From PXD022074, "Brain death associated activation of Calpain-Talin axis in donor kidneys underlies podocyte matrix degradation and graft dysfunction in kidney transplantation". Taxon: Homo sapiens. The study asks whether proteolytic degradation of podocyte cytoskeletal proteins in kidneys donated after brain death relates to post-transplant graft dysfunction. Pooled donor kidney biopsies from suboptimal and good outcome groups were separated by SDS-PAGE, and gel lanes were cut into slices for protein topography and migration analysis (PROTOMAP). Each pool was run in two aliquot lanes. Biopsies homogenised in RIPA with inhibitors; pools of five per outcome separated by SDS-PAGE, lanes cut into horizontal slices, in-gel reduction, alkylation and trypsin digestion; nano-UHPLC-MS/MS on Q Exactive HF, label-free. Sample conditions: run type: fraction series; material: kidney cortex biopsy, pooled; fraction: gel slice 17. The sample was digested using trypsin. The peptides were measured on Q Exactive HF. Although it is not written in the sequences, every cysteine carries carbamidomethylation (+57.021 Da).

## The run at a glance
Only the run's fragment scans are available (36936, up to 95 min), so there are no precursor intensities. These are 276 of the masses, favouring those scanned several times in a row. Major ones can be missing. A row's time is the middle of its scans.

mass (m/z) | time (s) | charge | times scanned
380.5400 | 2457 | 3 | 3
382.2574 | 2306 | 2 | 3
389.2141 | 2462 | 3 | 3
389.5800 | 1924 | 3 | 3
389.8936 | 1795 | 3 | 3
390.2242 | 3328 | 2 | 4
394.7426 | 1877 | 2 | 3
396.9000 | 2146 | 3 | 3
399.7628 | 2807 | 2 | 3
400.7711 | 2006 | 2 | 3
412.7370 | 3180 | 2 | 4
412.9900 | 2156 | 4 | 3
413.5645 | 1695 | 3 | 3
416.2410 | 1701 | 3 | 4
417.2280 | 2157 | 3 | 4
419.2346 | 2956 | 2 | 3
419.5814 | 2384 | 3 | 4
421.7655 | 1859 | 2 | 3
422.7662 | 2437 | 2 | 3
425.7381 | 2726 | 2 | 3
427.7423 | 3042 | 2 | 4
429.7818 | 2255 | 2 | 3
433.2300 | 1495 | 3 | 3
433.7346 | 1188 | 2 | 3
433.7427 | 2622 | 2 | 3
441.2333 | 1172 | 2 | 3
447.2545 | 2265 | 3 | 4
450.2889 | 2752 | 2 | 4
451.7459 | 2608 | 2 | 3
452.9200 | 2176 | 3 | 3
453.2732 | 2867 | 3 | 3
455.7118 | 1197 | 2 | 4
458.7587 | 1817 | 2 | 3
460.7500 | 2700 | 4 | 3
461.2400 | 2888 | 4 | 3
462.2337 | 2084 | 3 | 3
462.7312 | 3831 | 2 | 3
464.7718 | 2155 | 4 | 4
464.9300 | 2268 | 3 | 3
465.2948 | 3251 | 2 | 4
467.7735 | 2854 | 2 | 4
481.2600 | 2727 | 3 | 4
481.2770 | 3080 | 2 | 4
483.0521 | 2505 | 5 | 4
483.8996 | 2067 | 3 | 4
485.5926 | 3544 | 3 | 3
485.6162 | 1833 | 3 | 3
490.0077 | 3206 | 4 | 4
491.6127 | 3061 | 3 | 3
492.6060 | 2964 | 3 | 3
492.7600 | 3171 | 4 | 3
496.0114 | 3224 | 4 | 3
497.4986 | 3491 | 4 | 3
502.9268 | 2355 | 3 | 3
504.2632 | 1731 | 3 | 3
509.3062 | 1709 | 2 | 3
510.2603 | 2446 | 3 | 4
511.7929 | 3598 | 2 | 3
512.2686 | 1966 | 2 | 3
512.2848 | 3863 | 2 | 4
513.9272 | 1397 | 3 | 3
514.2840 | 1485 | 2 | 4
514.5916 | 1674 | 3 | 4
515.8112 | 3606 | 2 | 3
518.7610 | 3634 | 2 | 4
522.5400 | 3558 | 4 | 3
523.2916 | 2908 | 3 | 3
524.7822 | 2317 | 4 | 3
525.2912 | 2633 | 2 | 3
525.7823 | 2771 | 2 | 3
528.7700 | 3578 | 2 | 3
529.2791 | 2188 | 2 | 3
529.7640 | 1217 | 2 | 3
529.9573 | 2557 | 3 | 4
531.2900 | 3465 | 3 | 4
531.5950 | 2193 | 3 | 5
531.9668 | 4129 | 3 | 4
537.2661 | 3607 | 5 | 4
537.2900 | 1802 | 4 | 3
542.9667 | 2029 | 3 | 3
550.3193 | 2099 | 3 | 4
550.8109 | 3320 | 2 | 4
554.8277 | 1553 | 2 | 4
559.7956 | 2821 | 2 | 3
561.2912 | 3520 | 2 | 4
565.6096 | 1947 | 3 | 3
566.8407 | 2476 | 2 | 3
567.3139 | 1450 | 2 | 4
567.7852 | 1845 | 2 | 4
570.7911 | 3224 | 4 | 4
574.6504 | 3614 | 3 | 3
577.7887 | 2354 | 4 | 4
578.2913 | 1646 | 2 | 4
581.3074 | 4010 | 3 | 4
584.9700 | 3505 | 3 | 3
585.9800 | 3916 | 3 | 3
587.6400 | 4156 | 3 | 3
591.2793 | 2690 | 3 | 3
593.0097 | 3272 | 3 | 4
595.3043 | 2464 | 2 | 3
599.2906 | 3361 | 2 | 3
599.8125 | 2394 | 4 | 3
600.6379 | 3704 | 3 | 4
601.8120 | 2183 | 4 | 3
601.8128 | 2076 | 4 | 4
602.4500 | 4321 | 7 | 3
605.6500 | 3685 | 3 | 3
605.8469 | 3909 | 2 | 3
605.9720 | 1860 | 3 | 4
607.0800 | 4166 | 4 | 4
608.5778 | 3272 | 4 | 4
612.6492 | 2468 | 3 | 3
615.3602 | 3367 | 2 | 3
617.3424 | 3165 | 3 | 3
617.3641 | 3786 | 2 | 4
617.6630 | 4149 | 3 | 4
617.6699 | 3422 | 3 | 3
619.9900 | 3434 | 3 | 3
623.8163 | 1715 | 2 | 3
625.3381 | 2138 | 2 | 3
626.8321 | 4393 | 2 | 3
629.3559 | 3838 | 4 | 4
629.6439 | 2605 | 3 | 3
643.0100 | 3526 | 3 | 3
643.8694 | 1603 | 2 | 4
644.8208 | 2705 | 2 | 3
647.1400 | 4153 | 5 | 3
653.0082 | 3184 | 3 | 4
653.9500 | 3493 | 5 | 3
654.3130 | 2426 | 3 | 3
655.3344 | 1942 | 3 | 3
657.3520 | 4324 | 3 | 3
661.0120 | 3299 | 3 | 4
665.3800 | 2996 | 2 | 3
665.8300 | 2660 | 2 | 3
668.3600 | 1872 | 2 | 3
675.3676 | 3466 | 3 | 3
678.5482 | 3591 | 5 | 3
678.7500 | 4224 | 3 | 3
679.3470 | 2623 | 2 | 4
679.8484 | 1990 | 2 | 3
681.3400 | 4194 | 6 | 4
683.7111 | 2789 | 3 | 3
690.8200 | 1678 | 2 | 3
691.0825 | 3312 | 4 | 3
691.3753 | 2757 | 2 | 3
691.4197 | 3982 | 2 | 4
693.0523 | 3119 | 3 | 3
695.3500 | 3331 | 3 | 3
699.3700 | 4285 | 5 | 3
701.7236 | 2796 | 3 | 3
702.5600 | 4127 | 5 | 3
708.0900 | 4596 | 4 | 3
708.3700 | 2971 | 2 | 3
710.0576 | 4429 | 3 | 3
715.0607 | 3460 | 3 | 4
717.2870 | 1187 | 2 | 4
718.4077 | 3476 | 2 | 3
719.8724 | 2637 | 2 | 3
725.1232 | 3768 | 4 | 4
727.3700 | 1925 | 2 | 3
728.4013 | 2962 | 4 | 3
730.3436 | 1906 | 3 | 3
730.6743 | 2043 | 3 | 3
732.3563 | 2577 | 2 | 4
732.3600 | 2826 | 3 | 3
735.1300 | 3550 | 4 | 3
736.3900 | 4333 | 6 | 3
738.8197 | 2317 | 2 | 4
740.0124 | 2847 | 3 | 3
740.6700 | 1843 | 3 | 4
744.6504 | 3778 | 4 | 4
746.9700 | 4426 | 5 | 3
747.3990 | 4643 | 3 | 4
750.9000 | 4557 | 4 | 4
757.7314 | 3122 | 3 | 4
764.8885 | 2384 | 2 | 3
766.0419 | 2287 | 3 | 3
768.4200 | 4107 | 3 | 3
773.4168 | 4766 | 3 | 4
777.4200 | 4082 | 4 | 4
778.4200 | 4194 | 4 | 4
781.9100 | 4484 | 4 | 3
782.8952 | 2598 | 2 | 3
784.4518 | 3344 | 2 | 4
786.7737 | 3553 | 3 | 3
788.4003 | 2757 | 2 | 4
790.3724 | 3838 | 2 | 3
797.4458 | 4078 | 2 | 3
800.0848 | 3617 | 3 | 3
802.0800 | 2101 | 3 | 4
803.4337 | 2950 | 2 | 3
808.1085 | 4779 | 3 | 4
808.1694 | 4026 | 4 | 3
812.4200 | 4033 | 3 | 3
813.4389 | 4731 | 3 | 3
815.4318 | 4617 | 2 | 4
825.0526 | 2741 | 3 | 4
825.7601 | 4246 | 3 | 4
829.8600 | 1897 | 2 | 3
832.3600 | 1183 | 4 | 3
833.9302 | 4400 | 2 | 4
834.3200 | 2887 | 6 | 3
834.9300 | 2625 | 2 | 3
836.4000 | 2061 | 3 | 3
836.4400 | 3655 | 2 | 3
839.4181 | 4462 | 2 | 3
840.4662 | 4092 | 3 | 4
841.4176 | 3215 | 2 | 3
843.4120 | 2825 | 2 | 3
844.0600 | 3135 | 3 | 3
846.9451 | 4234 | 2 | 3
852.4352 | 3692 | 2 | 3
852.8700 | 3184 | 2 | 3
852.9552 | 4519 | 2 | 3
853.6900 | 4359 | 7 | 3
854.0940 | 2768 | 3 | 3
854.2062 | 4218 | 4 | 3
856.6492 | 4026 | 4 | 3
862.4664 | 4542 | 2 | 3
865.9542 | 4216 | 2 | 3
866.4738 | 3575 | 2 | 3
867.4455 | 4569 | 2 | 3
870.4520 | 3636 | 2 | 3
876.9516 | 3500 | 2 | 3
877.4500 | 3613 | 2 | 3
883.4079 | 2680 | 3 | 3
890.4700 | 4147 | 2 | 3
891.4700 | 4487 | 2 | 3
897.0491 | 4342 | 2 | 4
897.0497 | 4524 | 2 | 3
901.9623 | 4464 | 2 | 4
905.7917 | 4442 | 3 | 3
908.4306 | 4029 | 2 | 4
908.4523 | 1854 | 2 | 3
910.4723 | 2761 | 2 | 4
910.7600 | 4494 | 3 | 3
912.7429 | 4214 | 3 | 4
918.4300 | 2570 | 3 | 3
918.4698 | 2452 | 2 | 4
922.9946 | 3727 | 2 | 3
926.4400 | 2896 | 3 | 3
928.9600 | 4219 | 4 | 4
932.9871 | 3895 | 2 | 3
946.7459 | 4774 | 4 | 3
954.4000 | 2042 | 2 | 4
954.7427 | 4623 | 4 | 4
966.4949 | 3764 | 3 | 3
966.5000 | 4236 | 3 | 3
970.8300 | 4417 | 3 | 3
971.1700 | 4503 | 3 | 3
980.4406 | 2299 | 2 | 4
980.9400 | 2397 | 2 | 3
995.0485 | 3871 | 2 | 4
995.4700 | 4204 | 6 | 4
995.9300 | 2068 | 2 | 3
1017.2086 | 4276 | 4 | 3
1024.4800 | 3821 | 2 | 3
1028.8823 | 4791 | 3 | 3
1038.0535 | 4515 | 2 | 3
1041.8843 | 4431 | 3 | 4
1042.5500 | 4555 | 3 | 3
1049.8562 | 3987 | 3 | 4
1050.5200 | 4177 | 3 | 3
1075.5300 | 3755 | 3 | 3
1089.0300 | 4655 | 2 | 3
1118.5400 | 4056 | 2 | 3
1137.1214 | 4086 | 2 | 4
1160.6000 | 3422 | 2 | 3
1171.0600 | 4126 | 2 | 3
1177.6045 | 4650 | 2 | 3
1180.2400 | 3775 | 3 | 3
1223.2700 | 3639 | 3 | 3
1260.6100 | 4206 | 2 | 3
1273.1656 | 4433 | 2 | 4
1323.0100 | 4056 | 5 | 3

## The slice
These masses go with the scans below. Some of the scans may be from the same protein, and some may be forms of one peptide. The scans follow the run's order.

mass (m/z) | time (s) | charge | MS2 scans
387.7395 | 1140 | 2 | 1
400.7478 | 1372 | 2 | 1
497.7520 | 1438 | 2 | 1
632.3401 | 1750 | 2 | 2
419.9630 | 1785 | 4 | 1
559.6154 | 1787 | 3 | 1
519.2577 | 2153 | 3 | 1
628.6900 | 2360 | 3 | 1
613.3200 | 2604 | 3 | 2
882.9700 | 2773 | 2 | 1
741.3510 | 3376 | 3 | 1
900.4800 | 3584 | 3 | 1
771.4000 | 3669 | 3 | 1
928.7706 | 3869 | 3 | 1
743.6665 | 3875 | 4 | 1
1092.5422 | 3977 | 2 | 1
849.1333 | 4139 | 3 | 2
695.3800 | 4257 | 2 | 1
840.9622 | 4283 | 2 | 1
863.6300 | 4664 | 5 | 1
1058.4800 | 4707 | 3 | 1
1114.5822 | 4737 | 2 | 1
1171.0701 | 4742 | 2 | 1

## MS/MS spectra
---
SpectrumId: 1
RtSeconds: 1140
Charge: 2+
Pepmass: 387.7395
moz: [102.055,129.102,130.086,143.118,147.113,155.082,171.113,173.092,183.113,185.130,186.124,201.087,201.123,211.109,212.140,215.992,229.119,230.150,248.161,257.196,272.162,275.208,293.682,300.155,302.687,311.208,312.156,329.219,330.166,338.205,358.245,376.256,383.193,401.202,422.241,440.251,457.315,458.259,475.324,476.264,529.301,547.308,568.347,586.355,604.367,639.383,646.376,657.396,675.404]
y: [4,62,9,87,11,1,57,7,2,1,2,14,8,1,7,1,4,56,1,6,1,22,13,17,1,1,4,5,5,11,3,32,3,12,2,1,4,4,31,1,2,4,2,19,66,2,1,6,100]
Potential peptides: {"VAEVTKK": "99%"}
Source protein: Hydroxymethylglutaryl-CoA lyase, mitochondrial (HMGCL, P35914)
Peak labels:
675.40: y6
143.12: a2
604.37: y5
129.10: y1-18
171.11: b2
230.15: TK internal
376.26: y3
475.32: y4
275.21: y2
586.36: y5-18
300.16: b3
201.09: AE internal
293.68: y5-18^2+
401.20: AEVT internal
147.11: y1
338.21: y6^2+
130.09: y1-17
201.12: VT internal
173.09: AE-28 internal
212.14: TK-18 internal
257.20: y2-18
657.40: y6-18
330.17: EVT internal
329.22: VTK internal
312.16: EVT-18 internal
102.06: immonium E
458.26: EVTK internal
457.32: y4-18
229.12: EV internal
358.25: y3-18
183.11: VT-18 internal
211.11: EV-18 internal
272.16: a3
311.21: VTK-18 internal
302.69: y5^2+

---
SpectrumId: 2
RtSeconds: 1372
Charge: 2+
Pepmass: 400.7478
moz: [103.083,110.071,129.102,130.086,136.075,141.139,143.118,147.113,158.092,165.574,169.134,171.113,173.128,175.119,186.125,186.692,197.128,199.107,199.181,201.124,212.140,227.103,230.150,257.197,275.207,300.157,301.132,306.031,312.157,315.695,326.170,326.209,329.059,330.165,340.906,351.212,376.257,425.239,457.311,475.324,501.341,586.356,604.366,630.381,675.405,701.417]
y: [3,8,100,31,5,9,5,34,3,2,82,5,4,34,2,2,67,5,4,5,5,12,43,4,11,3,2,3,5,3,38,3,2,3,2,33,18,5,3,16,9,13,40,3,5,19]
Potential peptides: unknown

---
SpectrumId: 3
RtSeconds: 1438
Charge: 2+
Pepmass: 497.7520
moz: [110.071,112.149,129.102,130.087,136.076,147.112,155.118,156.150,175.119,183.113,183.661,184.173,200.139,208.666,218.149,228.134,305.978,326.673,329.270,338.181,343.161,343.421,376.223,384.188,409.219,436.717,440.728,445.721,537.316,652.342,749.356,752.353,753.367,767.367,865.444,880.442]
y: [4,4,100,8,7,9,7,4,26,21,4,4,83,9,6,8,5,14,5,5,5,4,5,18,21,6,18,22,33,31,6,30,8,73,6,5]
Potential peptides: {"NLDDKAYR": "99%"}
Source protein: NADH dehydrogenase (ubiquinone) complex I, assembly factor 6 (NDUFAF6, Q330K2)
Peak labels:
200.14: a2
767.37: y6
537.32: y4
652.34: y5
175.12: y1
409.22: y3
440.73: y7^2+
384.19: y6^2+
326.67: y5^2+
228.13: b2
136.08: immonium Y
749.36: y6-18
338.18: y2
343.16: b3

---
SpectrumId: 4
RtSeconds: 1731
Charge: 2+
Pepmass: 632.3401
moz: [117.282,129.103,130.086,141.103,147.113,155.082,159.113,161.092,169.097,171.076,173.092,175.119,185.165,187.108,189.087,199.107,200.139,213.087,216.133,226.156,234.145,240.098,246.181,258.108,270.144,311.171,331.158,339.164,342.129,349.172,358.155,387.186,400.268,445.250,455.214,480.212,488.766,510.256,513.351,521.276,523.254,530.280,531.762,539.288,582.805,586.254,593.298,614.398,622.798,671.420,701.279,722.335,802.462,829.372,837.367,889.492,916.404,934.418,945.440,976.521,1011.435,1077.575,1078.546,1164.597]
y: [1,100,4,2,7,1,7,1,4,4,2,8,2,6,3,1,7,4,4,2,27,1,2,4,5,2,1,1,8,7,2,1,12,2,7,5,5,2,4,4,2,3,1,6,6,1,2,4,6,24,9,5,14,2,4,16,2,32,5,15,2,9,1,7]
Potential peptides: {"VSTSSMGTLPKR": "99%"}
Source protein: Hydroxymethylglutaryl-CoA lyase, mitochondrial (HMGCL, P35914)
Peak labels:
671.42: y6
889.49: y8
976.52: y9
802.46: y7
400.27: y3
1077.58: y10
175.12: y1
1164.60: y11
159.11: a2
187.11: b2
582.81: y11^2+
539.29: y10^2+
270.14: b3-18
488.77: y9^2+
614.40: y5
513.35: y4
169.10: b2-18
530.28: y10-18^2+
445.25: y8^2+

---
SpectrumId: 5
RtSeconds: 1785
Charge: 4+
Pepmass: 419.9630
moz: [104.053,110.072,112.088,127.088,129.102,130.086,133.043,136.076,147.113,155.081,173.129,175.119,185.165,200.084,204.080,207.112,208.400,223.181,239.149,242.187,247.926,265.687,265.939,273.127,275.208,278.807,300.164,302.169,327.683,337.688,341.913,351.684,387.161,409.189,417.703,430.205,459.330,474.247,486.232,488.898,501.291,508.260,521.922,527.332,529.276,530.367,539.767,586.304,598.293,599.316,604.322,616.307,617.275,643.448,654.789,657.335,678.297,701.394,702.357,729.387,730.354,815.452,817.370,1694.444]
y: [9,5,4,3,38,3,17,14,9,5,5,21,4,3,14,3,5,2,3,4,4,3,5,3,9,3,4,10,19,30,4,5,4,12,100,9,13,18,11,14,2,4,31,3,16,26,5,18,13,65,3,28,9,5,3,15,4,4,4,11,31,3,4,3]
Potential peptides: {"IVRDDMLCAGNTRR": "99%"}
Source protein: Tryptase beta-2 (TPSB2, P20231) (or a close relative)
Peak labels:
417.70: y7^2+
599.32: b5
730.35: b6
521.92: y13^3+
337.69: y6^2+
175.12: y1
474.25: y8^2+
586.30: y5-17
133.04: immonium C(cam)
657.34: y6-17
488.90: y12^3+
409.19: y7-17^2+
486.23: VRDD internal
302.17: y5^2+
104.05: immonium M
539.77: y9^2+
702.36: a6
387.16: RDD internal
817.37: y7-17
185.17: a2
300.16: b5^2+
112.09: immonium R-17
654.79: y11^2+
278.81: y7^3+

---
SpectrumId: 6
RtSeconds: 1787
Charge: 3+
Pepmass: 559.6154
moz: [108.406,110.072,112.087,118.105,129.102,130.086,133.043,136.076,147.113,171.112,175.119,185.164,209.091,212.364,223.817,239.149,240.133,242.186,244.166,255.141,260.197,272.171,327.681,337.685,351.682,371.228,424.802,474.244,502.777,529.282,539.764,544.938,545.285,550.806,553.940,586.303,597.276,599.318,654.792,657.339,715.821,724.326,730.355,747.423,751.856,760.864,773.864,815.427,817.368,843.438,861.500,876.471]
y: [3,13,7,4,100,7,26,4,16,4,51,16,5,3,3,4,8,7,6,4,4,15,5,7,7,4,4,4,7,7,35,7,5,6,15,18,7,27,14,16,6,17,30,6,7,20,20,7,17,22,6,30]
Same neutral mass as scan 5, at another charge and at about the same time. The peaks in common include scan 5's b5, b6, y1, y6^2+, y8^2+, y9^2+ and y11^2+.
Potential peptides: {"IVRDDMLCAGNTRR": "99%"}
Source protein: Tryptase beta-2 (TPSB2, P20231) (or a close relative)
Peak labels:
175.12: y1
539.76: y9^2+
730.36: b6
599.32: b5
133.04: immonium C(cam)
843.44: b7
773.86: y13-17^2+
586.30: y5-17
724.33: y12-17^2+
817.37: y7-17
657.34: y6-17
185.16: a2
553.94: parent-17^3+
654.79: y11^2+
112.09: immonium R-17
597.28: y10^2+
529.28: y4-17
337.69: y6^2+
751.86: b13^2+
474.24: y8^2+

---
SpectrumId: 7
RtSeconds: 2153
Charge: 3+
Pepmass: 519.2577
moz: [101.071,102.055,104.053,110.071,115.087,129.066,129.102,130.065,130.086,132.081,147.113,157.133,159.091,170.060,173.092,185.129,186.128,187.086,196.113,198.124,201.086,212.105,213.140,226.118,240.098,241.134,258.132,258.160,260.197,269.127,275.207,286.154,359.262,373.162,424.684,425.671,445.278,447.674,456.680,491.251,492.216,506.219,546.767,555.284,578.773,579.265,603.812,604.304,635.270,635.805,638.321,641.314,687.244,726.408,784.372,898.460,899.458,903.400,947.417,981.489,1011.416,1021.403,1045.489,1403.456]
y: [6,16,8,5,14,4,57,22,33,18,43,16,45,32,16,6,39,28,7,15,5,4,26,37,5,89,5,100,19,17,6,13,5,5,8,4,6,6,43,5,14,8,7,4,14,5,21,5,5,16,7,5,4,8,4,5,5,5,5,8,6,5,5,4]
Potential peptides: {"WVPQM[Oxidation]GDHTEVLK": "99%"}
Source protein: Hydroxymethylglutaryl-CoA lyase, mitochondrial (HMGCL, P35914)
Peak labels:
258.16: a2
129.10: y1-18
159.09: immonium W
147.11: y1
130.09: y1-17
260.20: y2
102.06: immonium E
635.81: y11^2+
578.77: y10-17^2+
286.15: b2
104.05: immonium M
981.49: y9-64
726.41: y6
101.07: immonium Q
1045.49: y9
359.26: y3
110.07: immonium H
899.46: y8 isotope
898.46: y8

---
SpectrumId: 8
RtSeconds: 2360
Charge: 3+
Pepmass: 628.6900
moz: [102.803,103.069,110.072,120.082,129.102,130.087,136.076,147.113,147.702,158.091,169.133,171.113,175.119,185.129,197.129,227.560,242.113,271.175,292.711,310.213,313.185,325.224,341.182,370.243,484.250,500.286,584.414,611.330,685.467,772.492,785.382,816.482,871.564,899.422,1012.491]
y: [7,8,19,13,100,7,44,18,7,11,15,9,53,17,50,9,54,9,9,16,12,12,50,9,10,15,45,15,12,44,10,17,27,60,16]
Potential peptides: {"DGLQNEKNIVSTPVKIK with an M+1 precursor": "85%"}
Source protein: Hydroxymethylglutaryl-CoA lyase, mitochondrial (HMGCL, P35914)
Peak labels:
129.10: y1-18
899.42: b8
584.41: y5
772.49: y7
871.56: y8
147.11: y1
325.22: PVK internal
685.47: y6
785.38: b7
292.71: y5^2+
130.09: y1-17

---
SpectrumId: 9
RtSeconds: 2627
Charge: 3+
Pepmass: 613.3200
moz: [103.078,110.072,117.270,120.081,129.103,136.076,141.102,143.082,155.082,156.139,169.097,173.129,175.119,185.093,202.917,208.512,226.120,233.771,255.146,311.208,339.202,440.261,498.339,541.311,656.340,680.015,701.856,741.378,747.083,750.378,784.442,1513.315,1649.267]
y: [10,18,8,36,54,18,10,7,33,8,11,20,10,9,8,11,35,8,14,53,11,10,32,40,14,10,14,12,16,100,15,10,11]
Potential peptides: {"APGIPSGMETLKDTPAPR": "99%"}
Source protein: Sulfotransferase 1A1 (SULT1A1, P50225)
Peak labels:
750.38: y14^2+
311.21: a4
541.31: y5
226.12: b3
155.08: PG internal
784.44: y7
255.15: y2-17
656.34: y6
701.86: y13^2+
741.38: y14-18^2+
169.10: b2
339.20: b4
141.10: a2
440.26: y4
175.12: y1
185.09: PS internal

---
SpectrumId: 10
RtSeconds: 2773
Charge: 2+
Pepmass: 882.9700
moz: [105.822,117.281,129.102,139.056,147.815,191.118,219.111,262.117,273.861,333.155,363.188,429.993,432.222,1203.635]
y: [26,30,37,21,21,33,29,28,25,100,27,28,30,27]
Potential peptides: {"AFNVELAQVKDSVSEK with an M+1 precursor": "90%"}
Source protein: NADH dehydrogenase (ubiquinone) complex I, assembly factor 6 (NDUFAF6, Q330K2)
Peak labels:
333.16: b3
129.10: y1-18
191.12: a2
432.22: b4
219.11: b2
262.12: FN internal
1203.64: y11
363.19: y3

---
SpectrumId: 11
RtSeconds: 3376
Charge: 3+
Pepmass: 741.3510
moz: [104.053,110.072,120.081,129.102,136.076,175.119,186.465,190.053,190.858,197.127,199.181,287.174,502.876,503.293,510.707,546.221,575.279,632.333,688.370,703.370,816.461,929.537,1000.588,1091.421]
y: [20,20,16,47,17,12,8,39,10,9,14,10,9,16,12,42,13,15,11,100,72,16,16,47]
Potential peptides: {"[Acetyl]-M[Oxidation]DNSGKEAEAMALLAEAERK": "85%"}
Source protein: Alpha-soluble NSF attachment protein (NAPA, P54920)
Peak labels:
703.37: y6
816.46: y7
1091.42: b10
129.10: y1-18
546.22: b10^2+
190.05: b1
104.05: immonium M
503.29: y4
929.54: y8
1000.59: y9
632.33: y5
510.71: b9^2+

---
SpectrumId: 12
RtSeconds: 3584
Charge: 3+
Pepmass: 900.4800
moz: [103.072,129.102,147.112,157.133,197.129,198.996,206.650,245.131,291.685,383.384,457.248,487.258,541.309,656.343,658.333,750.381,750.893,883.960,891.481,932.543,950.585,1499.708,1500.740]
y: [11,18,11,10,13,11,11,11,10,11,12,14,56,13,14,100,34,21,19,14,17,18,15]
Potential peptides: {"VPFLEFKAPGIPSGMETLKDTPAPR with an M+1 precursor": "90%"}
Source protein: Sulfotransferase 1A1 (SULT1A1, P50225)
Peak labels:
750.38: y14^2+
541.31: y5
883.96: y17^2+
487.26: PFLE internal
658.33: y12^2+
656.34: y6
197.13: b2
245.13: PF internal

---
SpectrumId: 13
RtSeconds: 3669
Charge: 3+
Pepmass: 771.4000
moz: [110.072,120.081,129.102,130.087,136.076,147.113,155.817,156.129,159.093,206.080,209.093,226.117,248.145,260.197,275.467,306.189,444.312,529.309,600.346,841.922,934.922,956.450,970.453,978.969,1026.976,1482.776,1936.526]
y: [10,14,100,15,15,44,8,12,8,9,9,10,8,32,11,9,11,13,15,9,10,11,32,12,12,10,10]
Potential peptides: {"KNINCSIEESFQRFDAILK": "90%"}
Source protein: Hydroxymethylglutaryl-CoA lyase, mitochondrial (HMGCL, P35914)
Peak labels:
129.10: y1-18
147.11: y1
970.45: b16^2+
260.20: y2
130.09: y1-17
120.08: immonium F
978.97: y16^2+
1026.98: b17^2+
444.31: y4
934.92: b15^2+
1482.78: y12
226.12: b2-17

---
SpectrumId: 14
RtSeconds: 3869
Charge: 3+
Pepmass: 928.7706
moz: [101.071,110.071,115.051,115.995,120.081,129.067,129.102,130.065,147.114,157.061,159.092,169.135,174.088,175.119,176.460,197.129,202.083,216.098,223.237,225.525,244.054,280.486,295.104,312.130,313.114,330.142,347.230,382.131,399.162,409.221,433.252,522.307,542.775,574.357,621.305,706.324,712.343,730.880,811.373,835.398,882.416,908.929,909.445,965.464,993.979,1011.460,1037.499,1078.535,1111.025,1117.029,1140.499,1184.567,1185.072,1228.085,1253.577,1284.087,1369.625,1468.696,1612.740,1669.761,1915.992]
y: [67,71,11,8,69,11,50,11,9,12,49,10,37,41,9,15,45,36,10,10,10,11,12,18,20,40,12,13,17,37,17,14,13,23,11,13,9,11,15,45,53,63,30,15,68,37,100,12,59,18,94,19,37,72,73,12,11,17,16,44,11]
Potential peptides: {"NSQSFFSGLFGGSSKIEEACEIYAR": "99%"}
Source protein: Alpha-soluble NSF attachment protein (NAPA, P54920)
Peak labels:
1037.50: y19^2+
1140.50: y9
1253.58: y10
1228.09: y22^2+
120.08: immonium F
993.98: y18^2+
101.07: immonium Q
908.93: y16^2+
1111.03: y20^2+
882.42: y7
202.08: b2
835.40: y15^2+
1669.76: y15
175.12: y1
330.14: b3
174.09: a2
409.22: y3
1011.46: y8
1185.07: y21^2+ isotope
216.10: SQ internal
313.11: b3-17
1184.57: y21^2+
312.13: b3-18
1468.70: y12
399.16: b4-18
1612.74: y14
965.46: y17^2+
811.37: y6
522.31: y4
115.05: GG internal

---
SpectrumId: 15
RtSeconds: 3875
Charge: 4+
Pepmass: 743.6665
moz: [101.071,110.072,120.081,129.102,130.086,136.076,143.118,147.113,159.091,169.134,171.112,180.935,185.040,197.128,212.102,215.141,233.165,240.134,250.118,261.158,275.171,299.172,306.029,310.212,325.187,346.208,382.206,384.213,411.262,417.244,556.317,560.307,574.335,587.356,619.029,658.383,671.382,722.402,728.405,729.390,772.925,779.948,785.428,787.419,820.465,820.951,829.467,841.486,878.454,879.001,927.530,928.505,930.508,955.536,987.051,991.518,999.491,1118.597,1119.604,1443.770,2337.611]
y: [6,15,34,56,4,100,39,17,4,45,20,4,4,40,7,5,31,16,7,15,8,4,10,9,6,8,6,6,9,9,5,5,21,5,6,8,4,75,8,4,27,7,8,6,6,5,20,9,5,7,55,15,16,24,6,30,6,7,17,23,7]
Potential peptides: {"GIQKFPGINYPVLTPNLKGFEAAVAAGAK": "99%"}
Source protein: Hydroxymethylglutaryl-CoA lyase, mitochondrial (HMGCL, P35914)
Peak labels:
136.08: immonium Y
722.40: y15^2+
129.10: y1-18
927.53: y19^2+
169.13: PV-28 internal
197.13: PV internal
143.12: a2
120.08: immonium F
991.52: y11
772.93: y16^2+
955.54: b9
574.34: b5
171.11: b2
829.47: y17^2+
147.11: y1
1119.60: y12
417.24: y5
841.49: b8
310.21: PVL internal
411.26: PVLT internal
275.17: y3
346.21: y4
658.38: y8
728.41: b7
212.10: PN internal
1118.60: b10
879.00: y18^2+
101.07: immonium Q
820.47: y17-18^2+
325.19: PNL internal
382.21: PGIN internal
587.36: y7
820.95: y17-17^2+
215.14: LT internal
556.32: b5-18
560.31: y12^2+
671.38: b6
130.09: y1-17
299.17: b3

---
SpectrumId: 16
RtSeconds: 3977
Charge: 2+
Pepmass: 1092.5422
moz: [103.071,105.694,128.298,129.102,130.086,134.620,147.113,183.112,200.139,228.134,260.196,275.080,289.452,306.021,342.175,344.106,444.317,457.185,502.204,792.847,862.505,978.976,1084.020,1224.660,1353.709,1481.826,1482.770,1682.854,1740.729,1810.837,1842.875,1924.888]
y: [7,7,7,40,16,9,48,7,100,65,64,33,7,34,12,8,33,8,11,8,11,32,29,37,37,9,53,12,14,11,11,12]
Compared with scan 13, the neutral mass is about 128.11 Da lighter. Recurring here: that scan's y1, y2, y4, y12 and y16^2+.
Potential peptides: {"NINCSIEESFQRFDAILK": "99%"}
Source protein: Hydroxymethylglutaryl-CoA lyase, mitochondrial (HMGCL, P35914)
Peak labels:
200.14: a2
228.13: b2
260.20: y2
1482.77: y12
147.11: y1
129.10: y1-18
1224.66: y10
1353.71: y11
444.32: y4
275.08: NC internal
978.98: y16^2+
1084.02: parent-17^2+
130.09: y1-17
342.18: b3
1682.85: y14
1924.89: b16
502.20: b4
862.51: y7
1842.88: y15

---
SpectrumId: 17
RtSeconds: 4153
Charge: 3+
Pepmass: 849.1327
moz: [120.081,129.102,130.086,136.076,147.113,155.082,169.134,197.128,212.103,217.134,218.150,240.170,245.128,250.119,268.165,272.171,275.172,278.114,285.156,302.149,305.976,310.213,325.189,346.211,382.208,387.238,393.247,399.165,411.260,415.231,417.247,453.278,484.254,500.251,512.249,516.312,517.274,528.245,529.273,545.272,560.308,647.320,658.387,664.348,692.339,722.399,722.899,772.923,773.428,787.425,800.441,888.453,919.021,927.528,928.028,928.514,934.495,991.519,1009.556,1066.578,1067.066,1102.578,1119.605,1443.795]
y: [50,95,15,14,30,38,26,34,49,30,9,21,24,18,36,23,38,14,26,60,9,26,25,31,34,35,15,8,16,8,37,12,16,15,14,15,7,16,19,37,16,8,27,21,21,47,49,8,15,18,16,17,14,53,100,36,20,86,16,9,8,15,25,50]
Relative to scan 15, this peptide measures about 426.26 Da lighter. The peaks in common include scan 15's y5, y8, y11, y12, y12^2+, y15^2+, y16^2+ and y19^2+. Shifted by that mass: that scan's b6 to 245.13 (b2 here), b7 to 302.15 (b3 here), b8 to 415.23 (b4 here), b9 to 529.27 (b5 here), b10 to 692.34 (b6 here).
Potential peptides: {"FPGINYPVLTPNLKGFEAAVAAGAK": "99%"}
Source protein: Hydroxymethylglutaryl-CoA lyase, mitochondrial (HMGCL, P35914)
Peak labels:
928.03: y19^2+ isotope
129.10: y1-18
991.52: y11
302.15: b3
927.53: y19^2+
1443.80: y15
120.08: immonium F
722.90: y15^2+ isotope
212.10: PN internal
722.40: y15^2+
155.08: PG internal
275.17: y3
417.25: y5
545.27: PGINY internal
268.17: PGI internal
387.24: a4
382.21: PGIN internal
197.13: PV internal
346.21: y4
147.11: y1
217.13: a2
658.39: y8
310.21: PVL internal
285.16: GIN internal
169.13: PV-28 internal
325.19: PNL internal
1119.61: y12
245.13: b2
692.34: b6
664.35: a6
934.50: y10
529.27: b5
787.43: y9
250.12: NY-28 internal
888.45: b8
411.26: PVLT internal
560.31: y12^2+
130.09: y1-17
1102.58: b10
516.31: y6
919.02: y19-17^2+
278.11: NY internal
512.25: b5-17
136.08: immonium Y
453.28: PNLK internal
218.15: y2
415.23: b4
772.92: y16^2+

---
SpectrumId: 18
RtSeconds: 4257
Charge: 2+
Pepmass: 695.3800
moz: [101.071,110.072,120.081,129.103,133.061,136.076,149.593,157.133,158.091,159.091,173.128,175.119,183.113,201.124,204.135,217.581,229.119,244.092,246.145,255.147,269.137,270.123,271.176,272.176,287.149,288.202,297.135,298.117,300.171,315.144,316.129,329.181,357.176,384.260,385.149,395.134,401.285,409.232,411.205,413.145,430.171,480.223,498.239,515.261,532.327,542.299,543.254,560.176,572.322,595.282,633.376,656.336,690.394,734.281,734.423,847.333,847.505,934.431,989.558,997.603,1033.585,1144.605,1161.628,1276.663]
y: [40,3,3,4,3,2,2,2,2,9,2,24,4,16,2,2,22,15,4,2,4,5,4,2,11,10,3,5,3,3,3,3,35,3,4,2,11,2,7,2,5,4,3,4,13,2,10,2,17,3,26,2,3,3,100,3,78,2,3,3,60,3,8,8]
Potential peptides: {"LDQWLTTMLLR": "99%"}
Source protein: Alpha-soluble NSF attachment protein (NAPA, P54920) (or a close relative)
Peak labels:
734.42: y6
847.51: y7
1033.59: y8
101.07: immonium Q
357.18: b3
633.38: y5
175.12: y1
229.12: b2
572.32: y9-18^2+
201.12: a2
244.09: DQ internal
532.33: y4
401.29: y3
287.15: QW-28 internal
543.25: b4
288.20: y2
159.09: immonium W
1276.66: y10
1161.63: y9
430.17: DQW internal
271.18: y2-17
515.26: a4
329.18: a3
315.14: QW internal
384.26: y3-17
300.17: WL internal
1144.61: y9-17
656.34: b5
272.18: WL-28 internal
158.09: y1-17

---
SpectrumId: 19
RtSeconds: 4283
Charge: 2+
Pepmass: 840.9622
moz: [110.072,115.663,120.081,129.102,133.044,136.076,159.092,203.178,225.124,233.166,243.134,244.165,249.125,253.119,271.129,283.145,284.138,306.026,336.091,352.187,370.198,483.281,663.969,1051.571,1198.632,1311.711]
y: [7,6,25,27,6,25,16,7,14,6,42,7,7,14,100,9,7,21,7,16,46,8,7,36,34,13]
Potential peptides: {"[Acetyl]-EVVIFGAASELFTKK": "25%"}
Source protein: Hydroxymethylglutaryl-CoA lyase, mitochondrial (HMGCL, P35914), if the peptide is right
Peak labels:
271.13: b2
370.20: b3
243.13: a2
1051.57: y10
1198.63: y11
129.10: y1-18
120.08: immonium F
352.19: b3-18
253.12: b2-18
1311.71: y12
483.28: b4

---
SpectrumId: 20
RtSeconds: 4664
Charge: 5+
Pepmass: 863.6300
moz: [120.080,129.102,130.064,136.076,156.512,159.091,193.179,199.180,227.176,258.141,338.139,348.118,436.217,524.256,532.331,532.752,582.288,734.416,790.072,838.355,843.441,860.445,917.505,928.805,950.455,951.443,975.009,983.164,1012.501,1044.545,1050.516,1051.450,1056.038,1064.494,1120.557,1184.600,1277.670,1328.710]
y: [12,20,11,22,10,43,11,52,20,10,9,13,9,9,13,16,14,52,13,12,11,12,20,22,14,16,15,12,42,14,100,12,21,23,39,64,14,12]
Potential peptides: {"LLEAHEEQNVDSYTESVKEYDSISRLDQWLTTMLLR with an M+2 precursor": "90%"}
Source protein: Alpha-soluble NSF attachment protein (NAPA, P54920)
Peak labels:
1050.52: y26^3+
1184.60: y19^2+
199.18: a2
734.42: y6
159.09: immonium W
1120.56: y18^2+
1064.49: b9
136.08: immonium Y
928.81: y23^3+
1056.04: y17^2+
227.18: b2
532.75: b9^2+
582.29: b10^2+
1277.67: y21^2+
950.46: b8
532.33: y4
790.07: y19^3+
983.16: y24^3+

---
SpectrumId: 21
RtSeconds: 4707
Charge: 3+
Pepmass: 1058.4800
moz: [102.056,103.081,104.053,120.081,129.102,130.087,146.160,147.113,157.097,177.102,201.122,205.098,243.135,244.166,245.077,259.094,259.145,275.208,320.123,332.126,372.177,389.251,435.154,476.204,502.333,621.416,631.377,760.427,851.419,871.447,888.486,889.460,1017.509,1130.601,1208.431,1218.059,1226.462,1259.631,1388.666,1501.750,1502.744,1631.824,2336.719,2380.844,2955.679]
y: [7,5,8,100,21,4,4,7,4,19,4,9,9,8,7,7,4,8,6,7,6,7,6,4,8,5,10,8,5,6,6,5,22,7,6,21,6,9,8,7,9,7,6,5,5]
Potential peptides: {"VGFGDDFDEDELMAELEELEQEELNKK with an M+2 precursor": "99%"}
Source protein: Charged multivesicular body protein 4c (CHMP4C, Q96CF2)
Peak labels:
120.08: immonium F
1017.51: y8
129.10: a2
177.10: GF-28 internal
631.38: y5
243.14: EL internal
1259.63: y10
205.10: GF internal
1502.74: y12 isotope
760.43: y6
1388.67: y11
275.21: y2
104.05: immonium M
502.33: y4
259.09: EE internal
1501.75: y12
147.11: y1
102.06: immonium E
245.08: DE internal
332.13: MAE internal
389.25: y3
1130.60: y9
871.45: y7-17
1208.43: b11-18
888.49: y7
372.18: ELE internal
435.15: FGDD internal
320.12: FGD internal
1226.46: b11
851.42: y14^2+
157.10: b2
130.09: y1-17

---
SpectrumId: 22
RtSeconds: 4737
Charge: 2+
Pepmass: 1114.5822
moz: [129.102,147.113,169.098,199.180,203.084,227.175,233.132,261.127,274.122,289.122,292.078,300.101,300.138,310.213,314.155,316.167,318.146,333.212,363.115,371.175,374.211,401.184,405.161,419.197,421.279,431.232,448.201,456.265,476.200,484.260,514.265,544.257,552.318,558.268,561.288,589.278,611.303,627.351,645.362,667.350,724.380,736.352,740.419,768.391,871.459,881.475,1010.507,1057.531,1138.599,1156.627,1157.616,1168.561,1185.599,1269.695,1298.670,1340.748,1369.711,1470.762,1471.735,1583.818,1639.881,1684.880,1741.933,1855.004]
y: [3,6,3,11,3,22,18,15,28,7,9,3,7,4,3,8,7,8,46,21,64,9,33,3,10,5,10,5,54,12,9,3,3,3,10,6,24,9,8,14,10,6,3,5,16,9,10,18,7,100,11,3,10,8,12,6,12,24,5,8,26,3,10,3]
Potential peptides: {"ICMAIPAMAIPPLIMDTLEK": "90%"}
Source protein: Sideroflexin-3 (SFXN3, Q9BWM7)
Peak labels:
1156.63: y10
476.20: b4
363.12: CMA internal
405.16: b3
274.12: b2
1639.88: y15
371.18: PAMA internal
667.35: PPLIMD internal
484.26: PAMAI internal
448.20: a4
421.28: IPPL internal
561.29: a5
316.17: MAI internal
300.14: PAM internal
147.11: y1
736.35: y6
589.28: b5
1340.75: y12
552.32: PPLIM internal
129.10: y1-18

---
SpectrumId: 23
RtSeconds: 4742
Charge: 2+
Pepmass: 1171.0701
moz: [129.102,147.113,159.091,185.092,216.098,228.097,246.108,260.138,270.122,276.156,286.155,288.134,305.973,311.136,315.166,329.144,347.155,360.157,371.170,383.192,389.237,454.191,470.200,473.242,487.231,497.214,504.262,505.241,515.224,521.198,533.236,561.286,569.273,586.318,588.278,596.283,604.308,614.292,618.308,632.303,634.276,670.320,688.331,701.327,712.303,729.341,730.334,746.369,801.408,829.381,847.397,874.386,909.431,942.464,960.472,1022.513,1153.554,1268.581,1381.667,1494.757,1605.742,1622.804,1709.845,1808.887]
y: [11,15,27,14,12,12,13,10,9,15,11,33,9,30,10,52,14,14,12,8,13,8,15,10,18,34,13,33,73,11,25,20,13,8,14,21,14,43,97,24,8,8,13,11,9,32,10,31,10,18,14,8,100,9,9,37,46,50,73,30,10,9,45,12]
Potential peptides: {"SGTTWVSQILDMIYQGGDLEK": "99%"}
Source protein: Sulfotransferase 1A1 (SULT1A1, P50225) (or a close relative)
Peak labels:
909.43: y8
618.31: y6
515.22: b5-18
1381.67: y12
329.14: b4-18
1268.58: y11
1153.55: y10
1709.85: y15
614.29: b6-18
1022.51: y9
288.13: TW internal
505.24: a5
729.34: y7-17
746.37: y7
1494.76: y13
159.09: immonium W
533.24: b5
632.30: b6
561.29: y5
829.38: b8-18
487.23: y4-17
276.16: y2
147.11: y1
360.16: LDM internal
347.16: b4
604.31: a6
847.40: b8
389.24: y3
246.11: b3
504.26: y4
228.10: b3-18
216.10: SQ internal
1808.89: y16
701.33: b7-18
286.16: WV internal
129.10: y1-18
315.17: VSQ internal
260.14: TW-28 internal
473.24: ILDM internal
942.46: b9-18
960.47: b9
270.12: TW-18 internal
1622.80: y14

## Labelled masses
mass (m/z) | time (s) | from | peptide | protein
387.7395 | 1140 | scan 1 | VAEVTKK | HMGCL
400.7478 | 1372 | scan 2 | unknown | -
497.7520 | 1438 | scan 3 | NLDDKAYR | NDUFAF6
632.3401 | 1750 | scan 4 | VSTSSMGTLPKR | HMGCL
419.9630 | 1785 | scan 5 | IVRDDMLCAGNTRR | TPSB2 (or a close relative)
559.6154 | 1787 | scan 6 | IVRDDMLCAGNTRR | TPSB2 (or a close relative)
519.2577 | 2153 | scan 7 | WVPQM[Oxidation]GDHTEVLK | HMGCL
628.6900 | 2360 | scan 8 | DGLQNEKNIVSTPVKIK with an M+1 precursor | HMGCL
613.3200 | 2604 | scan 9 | APGIPSGMETLKDTPAPR | SULT1A1
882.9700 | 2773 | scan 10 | AFNVELAQVKDSVSEK with an M+1 precursor | NDUFAF6
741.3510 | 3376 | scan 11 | [Acetyl]-M[Oxidation]DNSGKEAEAMALLAEAERK | NAPA
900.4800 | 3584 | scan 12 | VPFLEFKAPGIPSGMETLKDTPAPR with an M+1 precursor | SULT1A1
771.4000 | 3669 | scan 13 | KNINCSIEESFQRFDAILK | HMGCL
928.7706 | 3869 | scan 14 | NSQSFFSGLFGGSSKIEEACEIYAR | NAPA
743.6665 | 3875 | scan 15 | GIQKFPGINYPVLTPNLKGFEAAVAAGAK | HMGCL
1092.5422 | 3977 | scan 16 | NINCSIEESFQRFDAILK | HMGCL
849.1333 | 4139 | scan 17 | FPGINYPVLTPNLKGFEAAVAAGAK | HMGCL
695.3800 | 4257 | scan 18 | LDQWLTTMLLR | NAPA (or a close relative)
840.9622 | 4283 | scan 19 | [Acetyl]-EVVIFGAASELFTKK (only a guess) | HMGCL, if the peptide is right
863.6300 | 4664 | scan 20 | LLEAHEEQNVDSYTESVKEYDSISRLDQWLTTMLLR with an M+2 precursor | NAPA
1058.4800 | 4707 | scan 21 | VGFGDDFDEDELMAELEELEQEELNKK with an M+2 precursor | CHMP4C
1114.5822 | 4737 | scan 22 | ICMAIPAMAIPPLIMDTLEK | SFXN3
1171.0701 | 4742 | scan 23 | SGTTWVSQILDMIYQGGDLEK | SULT1A1 (or a close relative)

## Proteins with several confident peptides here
- Scans 1, 4, 7, 8, 13, 15, 16 and 17: 8 peptides of Hydroxymethylglutaryl-CoA lyase, mitochondrial (HMGCL, P35914). These scans cover residues 21-32, 42-58, 81-122, 137-155 and 185-191 of its 325 residues. Scan 19 may belong here too.
- Scans 3 and 10: 2 peptides of NADH dehydrogenase (ubiquinone) complex I, assembly factor 6 (NDUFAF6, Q330K2). These scans cover residues 92-107 and 162-169 of its 333 residues.
- Scans 9, 12 and 23: 3 peptides of Sulfotransferase 1A1 (SULT1A1, P50225). These scans cover residues 49-69 and 79-103 of its 295 residues. 1 of the peptides could also come from a close relative.
- Scans 11, 14, 18 and 20: 4 peptides of Alpha-soluble NSF attachment protein (NAPA, P54920). These scans cover residues 1-20, 23-47 and 247-282 of its 295 residues. 1 of the peptides could also come from a close relative.